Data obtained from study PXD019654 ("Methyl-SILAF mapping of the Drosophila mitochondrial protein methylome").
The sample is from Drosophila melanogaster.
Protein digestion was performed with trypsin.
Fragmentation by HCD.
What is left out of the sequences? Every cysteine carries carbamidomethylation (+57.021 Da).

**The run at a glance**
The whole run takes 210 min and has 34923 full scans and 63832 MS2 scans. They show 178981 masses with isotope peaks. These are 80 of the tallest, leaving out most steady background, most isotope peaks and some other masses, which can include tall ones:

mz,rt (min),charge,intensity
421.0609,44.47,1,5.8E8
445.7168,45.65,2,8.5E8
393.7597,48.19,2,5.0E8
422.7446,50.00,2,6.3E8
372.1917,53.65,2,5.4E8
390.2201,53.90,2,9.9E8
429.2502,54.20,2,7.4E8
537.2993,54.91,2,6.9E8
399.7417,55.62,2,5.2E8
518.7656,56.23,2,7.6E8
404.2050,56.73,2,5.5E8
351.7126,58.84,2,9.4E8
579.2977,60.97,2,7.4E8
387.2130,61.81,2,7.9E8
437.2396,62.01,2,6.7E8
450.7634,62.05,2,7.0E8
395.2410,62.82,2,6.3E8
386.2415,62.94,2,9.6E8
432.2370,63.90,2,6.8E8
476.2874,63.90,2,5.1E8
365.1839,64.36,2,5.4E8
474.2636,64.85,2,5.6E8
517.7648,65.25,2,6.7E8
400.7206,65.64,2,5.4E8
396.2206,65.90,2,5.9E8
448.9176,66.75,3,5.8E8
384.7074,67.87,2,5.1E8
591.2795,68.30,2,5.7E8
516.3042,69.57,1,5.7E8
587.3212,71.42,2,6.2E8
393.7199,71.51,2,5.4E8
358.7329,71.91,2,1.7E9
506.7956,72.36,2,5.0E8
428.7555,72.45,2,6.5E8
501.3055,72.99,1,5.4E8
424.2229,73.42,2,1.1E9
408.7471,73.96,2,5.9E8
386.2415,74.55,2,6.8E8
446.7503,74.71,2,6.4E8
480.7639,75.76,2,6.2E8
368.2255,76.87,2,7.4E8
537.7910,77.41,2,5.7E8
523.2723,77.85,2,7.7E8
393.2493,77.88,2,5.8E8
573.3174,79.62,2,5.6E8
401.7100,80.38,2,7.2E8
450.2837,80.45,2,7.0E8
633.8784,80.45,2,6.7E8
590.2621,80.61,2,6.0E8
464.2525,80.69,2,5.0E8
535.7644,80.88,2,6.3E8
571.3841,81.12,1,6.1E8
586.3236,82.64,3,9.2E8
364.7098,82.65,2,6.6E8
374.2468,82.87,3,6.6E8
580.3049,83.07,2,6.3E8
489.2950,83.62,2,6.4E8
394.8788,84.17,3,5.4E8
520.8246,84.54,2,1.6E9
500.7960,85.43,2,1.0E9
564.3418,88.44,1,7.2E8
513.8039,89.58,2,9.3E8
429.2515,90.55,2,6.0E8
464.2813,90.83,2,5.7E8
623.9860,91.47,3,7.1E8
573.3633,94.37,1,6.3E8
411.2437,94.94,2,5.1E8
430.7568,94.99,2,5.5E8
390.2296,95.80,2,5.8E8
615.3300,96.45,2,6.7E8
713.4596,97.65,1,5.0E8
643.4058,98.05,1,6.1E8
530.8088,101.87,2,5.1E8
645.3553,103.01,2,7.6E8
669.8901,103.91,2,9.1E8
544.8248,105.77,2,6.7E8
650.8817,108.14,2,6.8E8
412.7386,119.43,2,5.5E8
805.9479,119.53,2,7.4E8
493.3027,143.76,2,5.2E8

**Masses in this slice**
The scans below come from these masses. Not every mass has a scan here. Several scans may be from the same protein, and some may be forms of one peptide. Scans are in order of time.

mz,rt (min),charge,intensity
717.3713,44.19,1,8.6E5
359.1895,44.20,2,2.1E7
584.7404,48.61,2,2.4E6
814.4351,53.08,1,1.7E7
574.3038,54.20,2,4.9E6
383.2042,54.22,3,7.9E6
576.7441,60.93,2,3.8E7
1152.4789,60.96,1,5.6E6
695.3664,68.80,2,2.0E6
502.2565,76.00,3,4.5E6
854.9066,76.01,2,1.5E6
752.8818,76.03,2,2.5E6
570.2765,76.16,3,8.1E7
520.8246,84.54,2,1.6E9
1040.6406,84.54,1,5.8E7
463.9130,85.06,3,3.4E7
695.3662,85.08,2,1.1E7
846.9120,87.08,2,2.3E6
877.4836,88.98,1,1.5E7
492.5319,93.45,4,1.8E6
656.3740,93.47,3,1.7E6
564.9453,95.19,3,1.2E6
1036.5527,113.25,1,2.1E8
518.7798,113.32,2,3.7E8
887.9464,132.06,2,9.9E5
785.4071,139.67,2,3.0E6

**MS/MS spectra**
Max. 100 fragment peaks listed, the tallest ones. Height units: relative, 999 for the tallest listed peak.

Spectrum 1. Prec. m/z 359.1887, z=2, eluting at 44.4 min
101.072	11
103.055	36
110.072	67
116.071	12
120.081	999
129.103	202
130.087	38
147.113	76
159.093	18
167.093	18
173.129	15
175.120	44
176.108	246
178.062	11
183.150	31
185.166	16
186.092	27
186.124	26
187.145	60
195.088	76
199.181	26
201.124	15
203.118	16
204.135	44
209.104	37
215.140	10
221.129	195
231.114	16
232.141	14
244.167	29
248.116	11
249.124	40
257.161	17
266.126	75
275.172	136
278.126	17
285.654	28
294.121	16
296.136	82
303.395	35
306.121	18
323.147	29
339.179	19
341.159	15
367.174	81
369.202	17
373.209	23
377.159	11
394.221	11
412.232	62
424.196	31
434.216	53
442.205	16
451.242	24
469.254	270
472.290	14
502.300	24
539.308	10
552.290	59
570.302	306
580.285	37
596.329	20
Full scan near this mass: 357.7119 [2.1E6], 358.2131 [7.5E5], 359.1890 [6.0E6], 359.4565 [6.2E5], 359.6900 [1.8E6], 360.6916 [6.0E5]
Assigned peaks: {"y1 +K": 147.113, "y2 +G": 204.135, "y3 +A": 275.172, "y4 +H": 412.232, "y5 +G": 469.254, "y6 +T": 570.302, "y6(2+)": 285.654, "b2 +FT": 249.124, "y1-H2O": 129.103, "y1-NH3": 130.087, "y2-H2O": 186.124, "y3-H2O": 257.161, "y4-H2O": 394.221, "y6-H2O": 552.290, "b2-H2O": 231.114, "a2": 221.129, "internal-GH-CO": 167.093, "internal-GH": 195.088, "internal-HA": 209.104, "internal-GHA": 266.126, "internal-TGH-H2O": 278.126, "internal-TGH": 296.136, "internal-GHAG": 323.147, "internal-TGHA": 367.174, "H immonium": 110.072, "F immonium": 120.081}
Suggested sequence: FTGHAGK
Estimated confidence: confident
Other possibilities: none in contention

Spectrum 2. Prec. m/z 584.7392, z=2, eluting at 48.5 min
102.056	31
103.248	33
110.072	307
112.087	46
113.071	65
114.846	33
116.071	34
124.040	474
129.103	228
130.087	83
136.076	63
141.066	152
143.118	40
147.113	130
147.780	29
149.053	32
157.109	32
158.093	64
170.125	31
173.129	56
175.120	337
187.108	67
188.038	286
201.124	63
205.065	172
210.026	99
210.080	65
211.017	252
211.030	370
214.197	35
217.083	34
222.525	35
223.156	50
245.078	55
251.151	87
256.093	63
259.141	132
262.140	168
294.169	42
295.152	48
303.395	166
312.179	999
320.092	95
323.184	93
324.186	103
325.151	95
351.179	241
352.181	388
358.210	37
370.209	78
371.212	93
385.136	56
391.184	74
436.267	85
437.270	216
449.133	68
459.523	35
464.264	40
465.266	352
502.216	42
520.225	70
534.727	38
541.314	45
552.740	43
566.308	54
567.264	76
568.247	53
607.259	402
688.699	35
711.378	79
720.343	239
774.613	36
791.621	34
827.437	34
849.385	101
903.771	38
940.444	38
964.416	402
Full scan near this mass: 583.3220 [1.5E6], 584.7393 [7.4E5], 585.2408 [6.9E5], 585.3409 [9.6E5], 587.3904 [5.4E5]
Assigned peaks: {"y1 +K": 147.113, "y2 +D": 262.140, "y3 +E": 391.184, "y4 +E": 520.225, "y5 +S": 607.259, "y6 +L": 720.343, "y7 +E": 849.385, "y8 +D": 964.416, "b2 +GM(+15.99)": 205.065, "b3 +D": 320.092, "b4 +E": 449.133, "y1-H2O": 129.103, "y1-NH3": 130.087, "y4-H2O": 502.216, "b2-CH4SO": 141.066, "b3-CH4SO": 256.093, "b4-CH4SO": 385.136, "prec-CH4SO(2+)": 552.740, "E immonium": 102.056}
Suggested sequence: GM(+15.99)DELSEEDK
Estimated confidence: confident
Other possibilities: none in contention

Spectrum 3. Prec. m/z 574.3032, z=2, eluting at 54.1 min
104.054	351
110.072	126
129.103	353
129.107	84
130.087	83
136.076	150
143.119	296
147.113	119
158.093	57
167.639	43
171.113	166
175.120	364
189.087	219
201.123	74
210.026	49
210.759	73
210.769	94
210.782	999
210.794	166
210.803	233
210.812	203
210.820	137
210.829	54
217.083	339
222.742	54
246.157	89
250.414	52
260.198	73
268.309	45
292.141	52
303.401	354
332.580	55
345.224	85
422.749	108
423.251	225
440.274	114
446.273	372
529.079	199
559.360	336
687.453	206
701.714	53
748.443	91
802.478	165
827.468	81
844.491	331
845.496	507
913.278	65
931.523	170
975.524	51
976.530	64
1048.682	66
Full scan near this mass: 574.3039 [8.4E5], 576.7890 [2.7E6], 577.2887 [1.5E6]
Assigned peaks: {"y1 +R": 175.120, "y2 +A": 246.157, "y3 +V": 345.224, "y4 +T": 446.273, "y5 +L": 559.360, "y6 +K": 687.453, "y7 +D": 802.478, "y8 +E": 931.523, "b2 +SE": 217.083, "y1-NH3": 158.093, "a2": 189.087}
Suggested sequence: SEEDKLTVAR
Estimated confidence: confident
Other possibilities: none in contention

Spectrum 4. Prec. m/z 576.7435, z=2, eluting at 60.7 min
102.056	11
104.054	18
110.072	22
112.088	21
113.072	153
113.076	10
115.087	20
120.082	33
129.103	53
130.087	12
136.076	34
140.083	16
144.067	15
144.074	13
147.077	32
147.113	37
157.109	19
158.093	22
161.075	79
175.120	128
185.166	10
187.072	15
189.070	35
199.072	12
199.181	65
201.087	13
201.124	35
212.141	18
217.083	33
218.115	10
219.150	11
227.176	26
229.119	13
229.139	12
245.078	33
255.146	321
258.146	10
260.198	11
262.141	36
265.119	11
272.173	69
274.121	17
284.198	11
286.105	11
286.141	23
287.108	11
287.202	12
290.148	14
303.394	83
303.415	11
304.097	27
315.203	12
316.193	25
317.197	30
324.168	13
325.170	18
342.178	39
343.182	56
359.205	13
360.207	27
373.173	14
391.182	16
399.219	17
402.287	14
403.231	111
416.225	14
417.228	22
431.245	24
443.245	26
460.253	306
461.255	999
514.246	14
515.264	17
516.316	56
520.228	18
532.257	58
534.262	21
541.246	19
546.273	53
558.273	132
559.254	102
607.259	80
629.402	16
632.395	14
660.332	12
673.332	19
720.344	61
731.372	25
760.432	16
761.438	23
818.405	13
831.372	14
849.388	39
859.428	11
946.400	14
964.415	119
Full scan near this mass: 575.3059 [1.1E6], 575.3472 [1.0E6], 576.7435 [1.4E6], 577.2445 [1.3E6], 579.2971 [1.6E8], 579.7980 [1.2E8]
Against scan 2, this peptide measures about 15.99 Da lighter. Shared peaks include that scan's y1, y2, y3, y4, y5, y6, y7 and y8. Moved by the same mass: scan 2's b2 to 189.070, b3 to 304.097.
Assigned peaks: {"y1 +K": 147.113, "y2 +D": 262.141, "y3 +E": 391.182, "y4 +E": 520.228, "y5 +S": 607.259, "y6 +L": 720.344, "y7 +E": 849.388, "y8 +D": 964.415, "b2 +GM": 189.070, "b3 +D": 304.097, "y1-H2O": 129.103, "y1-NH3": 130.087, "y3-H2O": 373.173, "y7-H2O": 831.372, "y8-H2O": 946.400, "a2": 161.075, "E immonium": 102.056, "M immonium": 104.054}
Suggested sequence: GMDELSEEDK
Estimated confidence: probable
Other possibilities: none in contention

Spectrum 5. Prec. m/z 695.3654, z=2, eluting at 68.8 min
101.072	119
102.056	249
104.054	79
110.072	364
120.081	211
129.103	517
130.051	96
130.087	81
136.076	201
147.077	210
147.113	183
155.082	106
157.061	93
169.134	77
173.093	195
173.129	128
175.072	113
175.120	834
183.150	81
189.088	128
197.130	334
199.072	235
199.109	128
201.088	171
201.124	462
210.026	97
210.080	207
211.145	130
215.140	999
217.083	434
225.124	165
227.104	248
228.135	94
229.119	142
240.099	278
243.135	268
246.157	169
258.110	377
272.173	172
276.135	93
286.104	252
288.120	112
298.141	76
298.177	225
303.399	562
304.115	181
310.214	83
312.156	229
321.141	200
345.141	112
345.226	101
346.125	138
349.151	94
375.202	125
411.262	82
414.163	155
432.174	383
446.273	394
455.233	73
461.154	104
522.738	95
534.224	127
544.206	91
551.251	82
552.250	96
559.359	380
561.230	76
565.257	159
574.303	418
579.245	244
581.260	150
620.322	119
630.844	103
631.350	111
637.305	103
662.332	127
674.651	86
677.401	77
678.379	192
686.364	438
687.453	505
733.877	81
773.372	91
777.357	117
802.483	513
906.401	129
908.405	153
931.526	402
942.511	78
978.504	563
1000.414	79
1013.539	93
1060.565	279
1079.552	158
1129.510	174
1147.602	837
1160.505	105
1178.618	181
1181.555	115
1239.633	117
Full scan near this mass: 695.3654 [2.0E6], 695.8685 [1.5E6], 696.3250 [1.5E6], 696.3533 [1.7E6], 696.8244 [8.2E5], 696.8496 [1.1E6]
Relative to scan 3, this peptide measures about 242.12 Da heavier. The peaks in common include that scan's y1, y2, y3, y4, y5, y6, y7 and y8.
Assigned peaks: {"y1 +R": 175.120, "y2 +A": 246.157, "y3 +V": 345.226, "y4 +T": 446.273, "y5 +L": 559.359, "y6 +K": 687.453, "y7 +D": 802.483, "y8 +E": 931.526, "y9 +E": 1060.565, "y10 +S": 1147.602, "y10(2+)": 574.303, "y11(2+) +L": 630.844, "b2 +EL": 243.135, "b2-H2O": 225.124, "b3-H2O": 312.156, "a1": 102.056, "a2": 215.140, "prec-H2O(2+)": 686.364, "internal-SEE": 346.125, "internal-SEED": 461.154, "y11(2+) M+1": 631.350}
Suggested sequence: ELSEEDKLTVAR
Estimated confidence: confident
Other possibilities: none in contention

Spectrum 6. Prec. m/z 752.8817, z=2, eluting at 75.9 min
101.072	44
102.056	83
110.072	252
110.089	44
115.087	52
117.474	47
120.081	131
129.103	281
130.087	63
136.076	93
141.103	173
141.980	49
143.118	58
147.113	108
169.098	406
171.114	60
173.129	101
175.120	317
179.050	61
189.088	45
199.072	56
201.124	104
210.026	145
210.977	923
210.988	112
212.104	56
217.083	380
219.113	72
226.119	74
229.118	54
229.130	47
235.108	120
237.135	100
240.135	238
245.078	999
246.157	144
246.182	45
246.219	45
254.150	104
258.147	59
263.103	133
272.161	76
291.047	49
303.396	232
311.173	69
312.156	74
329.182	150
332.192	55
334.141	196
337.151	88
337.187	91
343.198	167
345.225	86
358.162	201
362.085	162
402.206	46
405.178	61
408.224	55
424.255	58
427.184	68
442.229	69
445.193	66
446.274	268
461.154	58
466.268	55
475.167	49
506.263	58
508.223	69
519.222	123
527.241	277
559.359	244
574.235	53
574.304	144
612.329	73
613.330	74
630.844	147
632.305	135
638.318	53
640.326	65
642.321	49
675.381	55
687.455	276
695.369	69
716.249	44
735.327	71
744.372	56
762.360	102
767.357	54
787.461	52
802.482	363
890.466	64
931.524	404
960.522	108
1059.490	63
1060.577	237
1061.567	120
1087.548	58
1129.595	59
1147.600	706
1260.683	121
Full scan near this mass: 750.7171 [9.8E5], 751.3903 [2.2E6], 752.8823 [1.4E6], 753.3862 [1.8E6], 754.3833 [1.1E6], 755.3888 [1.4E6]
Relative to scan 5, this peptide measures about 115.03 Da heavier. The peaks in common include scan 5's y5, y6, y7, y8, y9, y10, y10(2+) and y11(2+). Moved by the same mass: scan 5's b2 to 358.162 (b3 here).
Assigned peaks: {"y1 +R": 175.120, "y2 +A": 246.157, "y3 +V": 345.225, "y4 +T": 446.274, "y5 +L": 559.359, "y6 +K": 687.455, "y7 +D": 802.482, "y8 +E": 931.524, "y8(2+)": 466.268, "y9 +E": 1060.577, "y10 +S": 1147.600, "y10(2+)": 574.304, "y11 +L": 1260.683, "y11(2+)": 630.844, "y12(2+) +E": 695.369, "b2 +DE": 245.078, "b3 +L": 358.162, "b4 +S": 445.193, "b5 +E": 574.235, "b9": 1059.490, "y2-NH3": 229.130, "y10-H2O": 1129.595, "b4-H2O": 427.184, "a2": 217.083, "prec-NH3(2+)": 744.372, "internal-VA-CO": 143.118, "internal-VA": 171.114, "internal-LS-CO": 173.129, "internal-LS": 201.124, "internal-TVA-H2O": 254.150, "internal-TVA": 272.161, "internal-SEED": 461.154, "E immonium": 102.056}
Suggested sequence: DELSEEDKLTVAR
Estimated confidence: confident
Other possibilities: none in contention

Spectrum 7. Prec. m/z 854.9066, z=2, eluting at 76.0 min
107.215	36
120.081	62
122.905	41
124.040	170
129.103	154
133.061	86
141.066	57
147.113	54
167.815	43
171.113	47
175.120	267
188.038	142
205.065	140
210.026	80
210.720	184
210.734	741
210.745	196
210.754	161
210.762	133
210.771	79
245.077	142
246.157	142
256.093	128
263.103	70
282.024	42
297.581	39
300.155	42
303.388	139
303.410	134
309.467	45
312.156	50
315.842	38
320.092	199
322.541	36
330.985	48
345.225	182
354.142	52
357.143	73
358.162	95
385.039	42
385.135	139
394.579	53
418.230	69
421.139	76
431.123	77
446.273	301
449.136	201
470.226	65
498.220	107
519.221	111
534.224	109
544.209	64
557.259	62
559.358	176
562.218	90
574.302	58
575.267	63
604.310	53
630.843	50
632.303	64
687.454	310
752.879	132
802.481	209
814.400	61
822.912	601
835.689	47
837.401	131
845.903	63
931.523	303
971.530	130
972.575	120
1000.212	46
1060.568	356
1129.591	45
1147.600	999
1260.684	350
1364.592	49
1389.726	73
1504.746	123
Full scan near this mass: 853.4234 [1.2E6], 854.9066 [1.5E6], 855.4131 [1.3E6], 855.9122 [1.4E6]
Against scan 2, the neutral mass is about 540.33 Da heavier. Shared peaks include that scan's b2, b3 and b4. Moved by the same mass: scan 2's y1 to 687.454 (y6 here), y2 to 802.481 (y7 here), y3 to 931.523 (y8 here), y4 to 1060.568 (y9 here), y5 to 1147.600 (y10 here).
Assigned peaks: {"y1 +R": 175.120, "y2 +A": 246.157, "y3 +V": 345.225, "y4 +T": 446.273, "y5 +L": 559.358, "y6 +K": 687.454, "y7 +D": 802.481, "y8 +E": 931.523, "y9 +E": 1060.568, "y10 +S": 1147.600, "y10(2+)": 574.302, "y11 +L": 1260.684, "y11(2+)": 630.843, "y12 +E": 1389.726, "y13 +D": 1504.746, "y13(2+)": 752.879, "b2 +GM(+15.99)": 205.065, "b3 +D": 320.092, "b4 +E": 449.136, "b5 +L": 562.218, "b12": 1364.592, "y10-H2O": 1129.591, "b2-CH4SO": 141.066, "b3-CH4SO": 256.093, "b4-CH4SO": 385.135, "b4-H2O": 431.123, "b5-CH4SO": 498.220, "b5-H2O": 544.209, "a4": 421.139, "a5": 534.224, "prec-CH4SO(2+)": 822.912, "prec-H2O(2+)": 845.903, "internal-VA": 171.113, "internal-DE": 245.077, "internal-DEL": 358.162}
Suggested sequence: GM(+15.99)DELSEEDKLTVAR
Estimated confidence: confident
Other possibilities: none in contention

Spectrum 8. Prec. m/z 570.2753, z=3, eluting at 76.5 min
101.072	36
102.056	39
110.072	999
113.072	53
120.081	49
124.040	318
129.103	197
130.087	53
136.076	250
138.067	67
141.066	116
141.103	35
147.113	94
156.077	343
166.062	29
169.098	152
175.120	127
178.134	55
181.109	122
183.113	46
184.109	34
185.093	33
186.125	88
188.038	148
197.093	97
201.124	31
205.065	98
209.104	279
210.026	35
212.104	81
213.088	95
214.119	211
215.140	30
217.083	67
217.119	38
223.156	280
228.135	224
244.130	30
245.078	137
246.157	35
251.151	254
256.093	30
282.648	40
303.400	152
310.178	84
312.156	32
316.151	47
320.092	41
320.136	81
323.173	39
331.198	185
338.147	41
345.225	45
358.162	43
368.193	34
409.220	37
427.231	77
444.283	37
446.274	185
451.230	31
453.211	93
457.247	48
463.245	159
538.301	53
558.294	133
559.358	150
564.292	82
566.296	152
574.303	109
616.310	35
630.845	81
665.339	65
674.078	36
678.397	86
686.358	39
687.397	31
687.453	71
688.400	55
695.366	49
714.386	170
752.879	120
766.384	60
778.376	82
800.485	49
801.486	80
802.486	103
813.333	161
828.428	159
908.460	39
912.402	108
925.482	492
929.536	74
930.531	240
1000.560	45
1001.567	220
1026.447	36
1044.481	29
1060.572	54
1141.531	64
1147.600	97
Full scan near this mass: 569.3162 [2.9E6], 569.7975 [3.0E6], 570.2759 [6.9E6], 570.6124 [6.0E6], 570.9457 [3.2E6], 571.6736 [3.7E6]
The same neutral mass as scan 7, at another charge and at about the same time. The peaks in common include scan 7's y5, y6, y7, y9, y10, y10(2+), y11(2+) and y13(2+).
Assigned peaks: {"y1 +R": 175.120, "y2 +A": 246.157, "y3 +V": 345.225, "y4 +T": 446.274, "y5 +L": 559.358, "y6 +K": 687.453, "y7 +D": 802.486, "y9 +EE": 1060.572, "y10 +S": 1147.600, "y10(2+)": 574.303, "y11(2+) +L": 630.845, "y12(2+) +E": 695.366, "y13(2+) +D": 752.879, "b2 +GM(+15.99)": 205.065, "b3 +D": 320.092, "y12-H2O(2+)": 686.358, "b2-CH4SO": 141.066, "b3-CH4SO": 256.093, "E immonium": 102.056}
Suggested sequence: GM(+15.99)DELSEEDKLTVAR
Estimated confidence: probable
Other possibilities: none in contention

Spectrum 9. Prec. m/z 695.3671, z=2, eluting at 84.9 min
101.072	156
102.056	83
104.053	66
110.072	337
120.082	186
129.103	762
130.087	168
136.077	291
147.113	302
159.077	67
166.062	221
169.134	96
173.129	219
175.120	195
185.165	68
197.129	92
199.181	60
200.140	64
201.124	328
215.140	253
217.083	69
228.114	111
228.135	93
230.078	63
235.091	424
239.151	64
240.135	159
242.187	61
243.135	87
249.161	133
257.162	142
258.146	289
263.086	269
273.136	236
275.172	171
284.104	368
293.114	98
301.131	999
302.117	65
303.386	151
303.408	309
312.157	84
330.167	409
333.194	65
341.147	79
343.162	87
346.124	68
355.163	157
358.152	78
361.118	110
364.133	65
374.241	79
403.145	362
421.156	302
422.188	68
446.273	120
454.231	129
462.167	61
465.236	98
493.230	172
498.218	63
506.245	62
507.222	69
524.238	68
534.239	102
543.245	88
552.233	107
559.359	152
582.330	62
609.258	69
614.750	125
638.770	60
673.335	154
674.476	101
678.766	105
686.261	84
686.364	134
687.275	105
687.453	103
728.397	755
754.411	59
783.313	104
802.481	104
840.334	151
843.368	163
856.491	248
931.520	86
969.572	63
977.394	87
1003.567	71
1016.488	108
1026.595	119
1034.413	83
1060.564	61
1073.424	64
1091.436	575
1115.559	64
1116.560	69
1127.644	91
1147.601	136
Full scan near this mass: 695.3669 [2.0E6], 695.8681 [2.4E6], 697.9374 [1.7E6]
Same precursor as scan 5, but 16 min later. Shared peaks include that scan's y1, y4, y5, y6, y7, y8, y9 and y10.
Assigned peaks: {"y1 +R": 175.120, "y4 +TVA": 446.273, "y5 +L": 559.359, "y6 +K": 687.453, "y7 +D": 802.481, "y8 +E": 931.520, "y9 +E": 1060.564, "y10 +S": 1147.601, "b2 +EL": 243.135, "b3 +S": 330.167, "b3-H2O": 312.157, "a1": 102.056, "a2": 215.140, "prec-H2O(2+)": 686.364}
Suggested sequence: ELSEEDKLTVAR
Estimated confidence: probable
Other possibilities: none in contention

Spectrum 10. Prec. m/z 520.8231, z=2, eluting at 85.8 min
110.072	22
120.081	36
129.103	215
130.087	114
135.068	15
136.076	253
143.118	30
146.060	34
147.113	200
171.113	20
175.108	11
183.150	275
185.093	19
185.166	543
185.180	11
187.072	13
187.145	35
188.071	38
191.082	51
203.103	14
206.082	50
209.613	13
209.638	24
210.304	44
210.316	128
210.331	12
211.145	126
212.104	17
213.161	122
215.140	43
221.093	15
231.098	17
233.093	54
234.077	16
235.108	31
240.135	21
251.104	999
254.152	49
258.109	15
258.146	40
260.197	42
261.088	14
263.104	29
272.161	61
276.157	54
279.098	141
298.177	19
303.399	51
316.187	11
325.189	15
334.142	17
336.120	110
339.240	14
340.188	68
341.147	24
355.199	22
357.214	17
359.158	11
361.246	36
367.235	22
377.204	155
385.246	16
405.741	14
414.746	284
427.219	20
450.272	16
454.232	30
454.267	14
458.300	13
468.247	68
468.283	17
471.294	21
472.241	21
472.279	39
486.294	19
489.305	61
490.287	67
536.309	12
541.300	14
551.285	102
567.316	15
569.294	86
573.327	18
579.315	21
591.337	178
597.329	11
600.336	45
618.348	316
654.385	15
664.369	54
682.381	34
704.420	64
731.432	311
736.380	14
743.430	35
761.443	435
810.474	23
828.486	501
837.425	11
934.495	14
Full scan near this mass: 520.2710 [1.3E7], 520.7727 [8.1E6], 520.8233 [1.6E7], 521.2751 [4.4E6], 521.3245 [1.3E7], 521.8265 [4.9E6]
Assigned peaks: {"y1 +K": 147.113, "y2 +I": 260.197, "y3 +T": 361.246, "y4 +Q": 489.305, "y5 +E": 618.348, "y6 +L": 731.432, "y7 +P": 828.486, "y7(2+)": 414.746, "b2 +LV": 213.161, "y1-H2O": 129.103, "y1-NH3": 130.087, "y4-H2O": 471.294, "y4-NH3": 472.279, "y5-H2O": 600.336, "y6-H2O(2+)": 357.214, "y7-H2O": 810.474, "y7-H2O(2+)": 405.741, "a2": 185.166, "internal-PLE": 340.188, "internal-EQT-H2O": 341.147, "internal-EQT": 359.158, "internal-PLEQ": 468.247, "internal-LEQT": 472.241, "internal-PLEQT": 569.294, "internal-PLEQTI": 682.381}
Suggested sequence: LVPLEQTIK
Estimated confidence: confident
Other possibilities: none in contention
Likely interfering peptide: DYGLTLTEK [z=2] - y2 276.157, b2 279.098, b3 336.120, y3 377.204, y4 490.287, y5 591.337, y6 704.420, y7 761.443

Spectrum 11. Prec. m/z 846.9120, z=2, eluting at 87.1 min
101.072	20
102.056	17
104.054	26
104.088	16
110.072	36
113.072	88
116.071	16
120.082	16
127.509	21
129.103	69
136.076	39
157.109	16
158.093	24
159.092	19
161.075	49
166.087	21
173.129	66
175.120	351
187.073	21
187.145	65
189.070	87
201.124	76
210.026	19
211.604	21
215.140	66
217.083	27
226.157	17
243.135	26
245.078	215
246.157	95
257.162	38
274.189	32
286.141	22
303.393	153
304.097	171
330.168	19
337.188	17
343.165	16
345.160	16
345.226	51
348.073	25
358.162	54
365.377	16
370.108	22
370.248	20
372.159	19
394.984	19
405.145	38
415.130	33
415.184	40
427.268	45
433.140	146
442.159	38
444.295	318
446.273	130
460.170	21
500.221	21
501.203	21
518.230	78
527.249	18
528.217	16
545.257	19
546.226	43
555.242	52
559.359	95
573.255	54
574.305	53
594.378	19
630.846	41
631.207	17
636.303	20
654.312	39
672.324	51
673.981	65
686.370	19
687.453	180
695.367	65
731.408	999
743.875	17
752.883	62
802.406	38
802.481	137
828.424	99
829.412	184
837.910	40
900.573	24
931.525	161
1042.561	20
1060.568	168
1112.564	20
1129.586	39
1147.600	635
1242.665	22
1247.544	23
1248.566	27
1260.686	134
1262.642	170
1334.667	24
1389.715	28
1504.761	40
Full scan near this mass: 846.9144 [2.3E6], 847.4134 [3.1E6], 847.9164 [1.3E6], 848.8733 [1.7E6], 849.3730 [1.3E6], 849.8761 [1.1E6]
Against scan 7, the neutral mass is about 15.99 Da lighter. The peaks in common include scan 7's y8, y9, y10, y10(2+), y11, y11(2+), y13 and y13(2+). Shifted by that mass: that scan's b2 to 189.070, b3 to 304.097, b4 to 433.140, b5 to 546.226.
Assigned peaks: {"y1 +R": 175.120, "y2 +A": 246.157, "y3 +V": 345.226, "y4 +T": 446.273, "y5 +L": 559.359, "y6 +K": 687.453, "y7 +D": 802.481, "y8 +E": 931.525, "y9 +E": 1060.568, "y10 +S": 1147.600, "y10(2+)": 574.305, "y11 +L": 1260.686, "y11(2+)": 630.846, "y12(2+) +E": 695.367, "y13 +D": 1504.761, "y13(2+)": 752.883, "b2 +GM": 189.070, "b3 +D": 304.097, "b4 +E": 433.140, "b5 +L": 546.226, "b11": 1247.544, "y1-H2O": 157.109, "y1-NH3": 158.093, "y9-H2O": 1042.561, "y10-H2O": 1129.586, "y11-H2O": 1242.665, "y13-H2O(2+)": 743.875, "b4-H2O": 415.130, "b5-H2O": 528.217, "a2": 161.075, "a4": 405.145, "a5": 518.230, "prec-H2O(2+)": 837.910, "internal-LS-CO": 173.129, "internal-LT-CO": 187.145, "internal-LS": 201.124, "internal-LT": 215.140, "internal-SE": 217.083, "internal-EL": 243.135, "internal-DE": 245.078, "internal-ELS": 330.168, "internal-DEL": 358.162, "E immonium": 102.056, "M immonium": 104.054}
Suggested sequence: GMDELSEEDKLTVAR
Estimated confidence: confident
Other possibilities: none in contention

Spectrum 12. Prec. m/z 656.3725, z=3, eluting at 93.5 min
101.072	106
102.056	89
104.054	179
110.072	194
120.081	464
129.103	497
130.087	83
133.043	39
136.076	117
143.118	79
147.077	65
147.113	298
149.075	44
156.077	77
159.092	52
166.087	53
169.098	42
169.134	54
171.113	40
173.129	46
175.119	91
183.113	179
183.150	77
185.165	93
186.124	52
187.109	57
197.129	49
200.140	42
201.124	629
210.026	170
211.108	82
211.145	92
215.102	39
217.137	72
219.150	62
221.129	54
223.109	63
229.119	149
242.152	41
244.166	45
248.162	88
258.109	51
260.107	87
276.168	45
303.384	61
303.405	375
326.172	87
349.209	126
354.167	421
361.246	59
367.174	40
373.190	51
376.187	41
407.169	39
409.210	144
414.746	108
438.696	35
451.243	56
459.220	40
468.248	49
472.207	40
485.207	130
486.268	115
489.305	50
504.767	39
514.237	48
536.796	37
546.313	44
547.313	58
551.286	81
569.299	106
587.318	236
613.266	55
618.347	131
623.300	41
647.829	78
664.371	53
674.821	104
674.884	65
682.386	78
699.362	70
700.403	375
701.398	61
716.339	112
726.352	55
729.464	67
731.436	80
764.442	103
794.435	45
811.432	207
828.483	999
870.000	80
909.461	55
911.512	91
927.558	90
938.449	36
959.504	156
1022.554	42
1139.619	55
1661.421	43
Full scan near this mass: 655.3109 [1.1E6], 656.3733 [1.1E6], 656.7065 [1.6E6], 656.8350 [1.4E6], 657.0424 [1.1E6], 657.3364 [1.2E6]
Relative to scan 10, the neutral mass is about 926.46 Da heavier. Shared peaks include that scan's y1, y3, y4, y5, y6, y7 and y7(2+). Shifted by that mass: that scan's b2 to 1139.619 (b11 here).
Assigned peaks: {"y1 +K": 147.113, "y3 +TI": 361.246, "y4 +Q": 489.305, "y5 +E": 618.347, "y6 +L": 731.436, "y7 +P": 828.483, "y7(2+)": 414.746, "y8 +V": 927.558, "y16(2+)": 870.000, "b2 +EV": 229.119, "b3 +F": 376.187, "b11": 1139.619, "y1-H2O": 129.103, "y1-NH3": 130.087, "b2-H2O": 211.108, "b4-H2O": 459.220, "b9-H2O": 909.461, "b10-H2O": 1022.554, "a1": 102.056, "a2": 201.124, "internal-TGHA": 367.174, "internal-PLEQ": 468.248, "internal-PLEQT": 569.299, "Q immonium": 101.072, "H immonium": 110.072, "F immonium": 120.081}
Suggested sequence: EVFTGHAGKLVPLEQTIK
Estimated confidence: confident
Other possibilities: none in contention

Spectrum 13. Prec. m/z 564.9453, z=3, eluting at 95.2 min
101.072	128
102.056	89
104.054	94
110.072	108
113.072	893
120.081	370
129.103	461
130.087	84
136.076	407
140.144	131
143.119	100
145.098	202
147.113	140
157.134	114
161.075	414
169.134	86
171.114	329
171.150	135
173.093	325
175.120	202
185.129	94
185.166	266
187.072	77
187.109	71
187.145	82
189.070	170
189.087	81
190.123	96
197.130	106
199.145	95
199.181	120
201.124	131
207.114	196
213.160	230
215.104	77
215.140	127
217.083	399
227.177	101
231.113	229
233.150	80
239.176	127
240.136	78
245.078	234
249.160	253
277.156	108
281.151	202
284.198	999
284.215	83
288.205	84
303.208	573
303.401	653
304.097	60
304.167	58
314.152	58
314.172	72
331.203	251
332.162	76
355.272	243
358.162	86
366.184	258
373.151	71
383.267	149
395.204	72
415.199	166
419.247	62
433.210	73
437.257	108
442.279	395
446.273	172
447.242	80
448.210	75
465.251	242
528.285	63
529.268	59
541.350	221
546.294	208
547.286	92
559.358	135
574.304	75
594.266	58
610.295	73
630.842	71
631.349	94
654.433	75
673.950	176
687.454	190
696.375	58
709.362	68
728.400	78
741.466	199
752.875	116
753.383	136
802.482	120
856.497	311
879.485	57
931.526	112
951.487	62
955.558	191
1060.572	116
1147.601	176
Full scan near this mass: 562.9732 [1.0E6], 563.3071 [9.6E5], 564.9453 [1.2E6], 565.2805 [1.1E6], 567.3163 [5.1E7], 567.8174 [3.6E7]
The same neutral mass as scan 11, at another charge, but 8 min later. The peaks in common include scan 11's y6, y7, y8, y9, y10, y10(2+), y11(2+) and y13(2+).
Assigned peaks: {"y1 +R": 175.120, "y4 +TVA": 446.273, "y5 +L": 559.358, "y6 +K": 687.454, "y7 +D": 802.482, "y8 +E": 931.526, "y9 +E": 1060.572, "y10 +S": 1147.601, "y10(2+)": 574.304, "y11(2+) +L": 630.842, "y13(2+) +DE": 752.875, "b2 +GM": 189.070, "b3 +D": 304.097, "y5-H2O": 541.350, "a2": 161.075, "E immonium": 102.056, "M immonium": 104.054, "y11(2+) M+1": 631.349, "y13(2+) M+1": 753.383}
Suggested sequence: GMDELSEEDKLTVAR
Estimated confidence: probable
Other possibilities: none in contention

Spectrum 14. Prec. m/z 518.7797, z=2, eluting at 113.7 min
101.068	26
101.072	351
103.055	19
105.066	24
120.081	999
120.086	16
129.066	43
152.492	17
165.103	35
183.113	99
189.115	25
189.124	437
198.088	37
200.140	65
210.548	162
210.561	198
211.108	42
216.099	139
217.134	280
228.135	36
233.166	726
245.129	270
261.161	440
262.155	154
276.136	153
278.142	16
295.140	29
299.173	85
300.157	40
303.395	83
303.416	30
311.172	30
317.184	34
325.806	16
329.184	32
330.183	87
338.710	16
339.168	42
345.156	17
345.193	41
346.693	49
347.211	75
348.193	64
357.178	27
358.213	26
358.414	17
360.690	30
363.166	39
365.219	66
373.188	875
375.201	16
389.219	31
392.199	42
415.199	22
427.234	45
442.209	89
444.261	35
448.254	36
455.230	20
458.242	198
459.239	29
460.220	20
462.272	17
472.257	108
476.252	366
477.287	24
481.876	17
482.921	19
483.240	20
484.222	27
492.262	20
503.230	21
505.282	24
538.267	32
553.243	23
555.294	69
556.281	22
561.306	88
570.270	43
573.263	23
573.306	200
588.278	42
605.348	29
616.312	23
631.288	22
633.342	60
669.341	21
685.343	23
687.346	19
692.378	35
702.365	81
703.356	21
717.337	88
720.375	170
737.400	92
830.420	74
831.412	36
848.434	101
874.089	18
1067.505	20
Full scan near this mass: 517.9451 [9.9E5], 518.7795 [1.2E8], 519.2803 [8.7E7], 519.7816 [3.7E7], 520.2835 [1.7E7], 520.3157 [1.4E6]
Assigned peaks: {"y2 +VA": 189.124, "y3 +Q": 317.184, "y5 +PF": 561.306, "b2 +FL": 261.161, "b3 +S": 348.193, "b4 +Q": 476.252, "b5 +P": 573.306, "b6 +F": 720.375, "b7 +Q": 848.434, "y3-H2O": 299.173, "y3-NH3": 300.157, "b3-H2O": 330.183, "b4-H2O": 458.242, "b5-H2O": 555.294, "b5-NH3": 556.281, "b6-H2O": 702.365, "b7-H2O": 830.420, "b7-NH3": 831.412, "a2": 233.166, "a4": 448.254, "a6": 692.378, "internal-SQ-H2O": 198.088, "internal-QV-CO": 200.140, "internal-SQ": 216.099, "internal-PF-CO": 217.134, "internal-QV": 228.135, "internal-PF": 245.129, "internal-FQ": 276.136, "internal-LSQ-H2O": 311.172, "internal-LSQ": 329.184, "internal-QPF": 373.188, "internal-FQV": 375.201, "internal-SQPF": 460.220, "internal-PFQV": 472.257, "Q immonium": 101.072, "F immonium": 120.081}
Suggested sequence: FLSQPFQVA
Estimated confidence: confident
Other possibilities: none in contention

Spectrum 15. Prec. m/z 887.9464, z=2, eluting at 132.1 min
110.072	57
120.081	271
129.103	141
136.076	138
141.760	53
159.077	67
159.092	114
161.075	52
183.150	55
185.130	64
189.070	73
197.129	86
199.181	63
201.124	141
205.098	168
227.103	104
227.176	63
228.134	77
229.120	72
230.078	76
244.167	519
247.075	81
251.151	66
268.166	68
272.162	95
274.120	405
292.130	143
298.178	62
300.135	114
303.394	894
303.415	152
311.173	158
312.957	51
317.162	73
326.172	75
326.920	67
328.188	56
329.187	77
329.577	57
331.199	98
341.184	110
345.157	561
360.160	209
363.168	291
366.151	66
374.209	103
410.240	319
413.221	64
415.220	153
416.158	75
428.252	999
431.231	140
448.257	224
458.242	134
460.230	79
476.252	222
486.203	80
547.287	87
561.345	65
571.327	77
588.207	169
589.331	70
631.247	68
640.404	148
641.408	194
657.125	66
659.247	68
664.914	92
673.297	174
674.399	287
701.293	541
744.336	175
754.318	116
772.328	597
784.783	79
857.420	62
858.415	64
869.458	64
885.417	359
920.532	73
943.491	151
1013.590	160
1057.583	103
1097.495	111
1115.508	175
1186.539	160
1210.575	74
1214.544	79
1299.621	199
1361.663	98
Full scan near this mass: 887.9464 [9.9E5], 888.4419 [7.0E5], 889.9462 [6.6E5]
Assigned peaks: {"y4": 415.220, "y10": 1115.508, "y11 +A": 1186.539, "y12 +L": 1299.621, "b2 +GF": 205.098, "b3 +S": 292.130, "b4 +A": 363.168, "b5 +I": 476.252, "b6 +L": 589.331, "y10-H2O": 1097.495, "b3-H2O": 274.120, "b4-H2O": 345.157, "b5-H2O": 458.242, "b6-H2O": 571.327, "a5": 448.257, "a6": 561.345, "internal-SAI": 272.162, "internal-PEV": 326.172, "internal-YDH": 416.158, "H immonium": 110.072, "F immonium": 120.081, "Y immonium": 136.076}
Suggested sequence: GFSAILAGDYDHLPEVA
Estimated confidence: probable
Other possibilities: none in contention

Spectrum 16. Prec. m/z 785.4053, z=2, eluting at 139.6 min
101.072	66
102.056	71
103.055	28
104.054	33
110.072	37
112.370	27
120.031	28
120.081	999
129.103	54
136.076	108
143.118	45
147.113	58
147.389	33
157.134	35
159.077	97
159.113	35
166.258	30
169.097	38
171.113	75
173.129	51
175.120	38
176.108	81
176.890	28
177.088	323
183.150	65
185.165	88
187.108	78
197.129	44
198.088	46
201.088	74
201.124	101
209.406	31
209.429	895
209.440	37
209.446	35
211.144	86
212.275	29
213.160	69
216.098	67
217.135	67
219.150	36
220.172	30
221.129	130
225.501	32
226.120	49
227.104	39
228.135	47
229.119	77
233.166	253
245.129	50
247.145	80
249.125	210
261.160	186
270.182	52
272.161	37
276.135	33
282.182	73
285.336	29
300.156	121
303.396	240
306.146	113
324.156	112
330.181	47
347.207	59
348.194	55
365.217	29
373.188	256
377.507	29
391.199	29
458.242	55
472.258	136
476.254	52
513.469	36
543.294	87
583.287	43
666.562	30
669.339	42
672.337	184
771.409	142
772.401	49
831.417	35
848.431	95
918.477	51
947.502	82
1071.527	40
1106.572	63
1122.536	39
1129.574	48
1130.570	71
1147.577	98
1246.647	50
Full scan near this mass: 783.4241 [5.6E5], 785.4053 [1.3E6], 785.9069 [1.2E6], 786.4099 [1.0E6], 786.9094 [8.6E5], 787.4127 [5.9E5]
Relative to scan 14, this peptide measures about 533.25 Da heavier. Shared peaks include that scan's b2, b3, b4 and b7.
Assigned peaks: {"y2 +TG": 177.088, "y3 +F": 324.156, "b2 +FL": 261.160, "b3 +S": 348.194, "b4 +Q": 476.254, "b7 +PFQ": 848.431, "b8 +V": 947.502, "b10 +AE": 1147.577, "b11 +V": 1246.647, "y2-H2O": 159.077, "y3-H2O": 306.146, "b3-H2O": 330.181, "b4-H2O": 458.242, "b7-NH3": 831.417, "b10-H2O": 1129.574, "a2": 233.166, "internal-VAE": 300.156, "internal-QPF": 373.188, "internal-PFQV": 472.258, "internal-PFQVA": 543.294, "internal-PFQVAE": 672.337, "Q immonium": 101.072, "E immonium": 102.056, "F immonium": 120.081}
Suggested sequence: FLSQPFQVAEVFTG
Estimated confidence: confident
Other possibilities: none in contention

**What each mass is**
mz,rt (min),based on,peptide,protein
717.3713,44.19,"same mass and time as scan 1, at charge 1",FTGHAGK,ATPsynbeta
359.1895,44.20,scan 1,FTGHAGK,ATPsynbeta
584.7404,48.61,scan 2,GM(+15.99)DELSEEDK,ATPsynbeta
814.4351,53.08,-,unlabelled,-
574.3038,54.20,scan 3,SEEDKLTVAR,ATPsynbeta
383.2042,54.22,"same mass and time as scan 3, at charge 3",SEEDKLTVAR,ATPsynbeta
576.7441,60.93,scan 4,GMDELSEEDK,ATPsynbeta
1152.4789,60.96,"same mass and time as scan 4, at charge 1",GMDELSEEDK,ATPsynbeta
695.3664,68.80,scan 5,ELSEEDKLTVAR,ATPsynbeta
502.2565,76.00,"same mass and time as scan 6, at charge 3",DELSEEDKLTVAR,ATPsynbeta
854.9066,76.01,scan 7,GM(+15.99)DELSEEDKLTVAR,ATPsynbeta
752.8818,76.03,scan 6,DELSEEDKLTVAR,ATPsynbeta
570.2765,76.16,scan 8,GM(+15.99)DELSEEDKLTVAR,ATPsynbeta
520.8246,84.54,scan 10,LVPLEQTIK,ATPsynbeta
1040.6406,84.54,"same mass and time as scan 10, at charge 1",LVPLEQTIK,ATPsynbeta
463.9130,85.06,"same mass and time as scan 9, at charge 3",ELSEEDKLTVAR,ATPsynbeta
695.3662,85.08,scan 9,ELSEEDKLTVAR,ATPsynbeta
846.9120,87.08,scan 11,GMDELSEEDKLTVAR,ATPsynbeta
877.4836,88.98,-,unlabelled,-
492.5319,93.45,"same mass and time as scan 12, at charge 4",EVFTGHAGKLVPLEQTIK,ATPsynbeta
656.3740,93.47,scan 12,EVFTGHAGKLVPLEQTIK,ATPsynbeta
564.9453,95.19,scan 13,GMDELSEEDKLTVAR,ATPsynbeta
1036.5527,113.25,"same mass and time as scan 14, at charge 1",FLSQPFQVA,ATPsynbeta
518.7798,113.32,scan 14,FLSQPFQVA,ATPsynbeta
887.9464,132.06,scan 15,GFSAILAGDYDHLPEVA,ATPsynbeta
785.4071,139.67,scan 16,FLSQPFQVAEVFTG,ATPsynbeta

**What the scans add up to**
- Scans 1, 2, 3, 4, 5, 6, 7, 8, 9, 10, 11, 12, 13, 14, 15 and 16: 11 peptides of ATP synthase subunit beta, mitochondrial (ATPsynbeta, Q05825). These scans cover residues 419-433 and 440-483 of its 505 residues.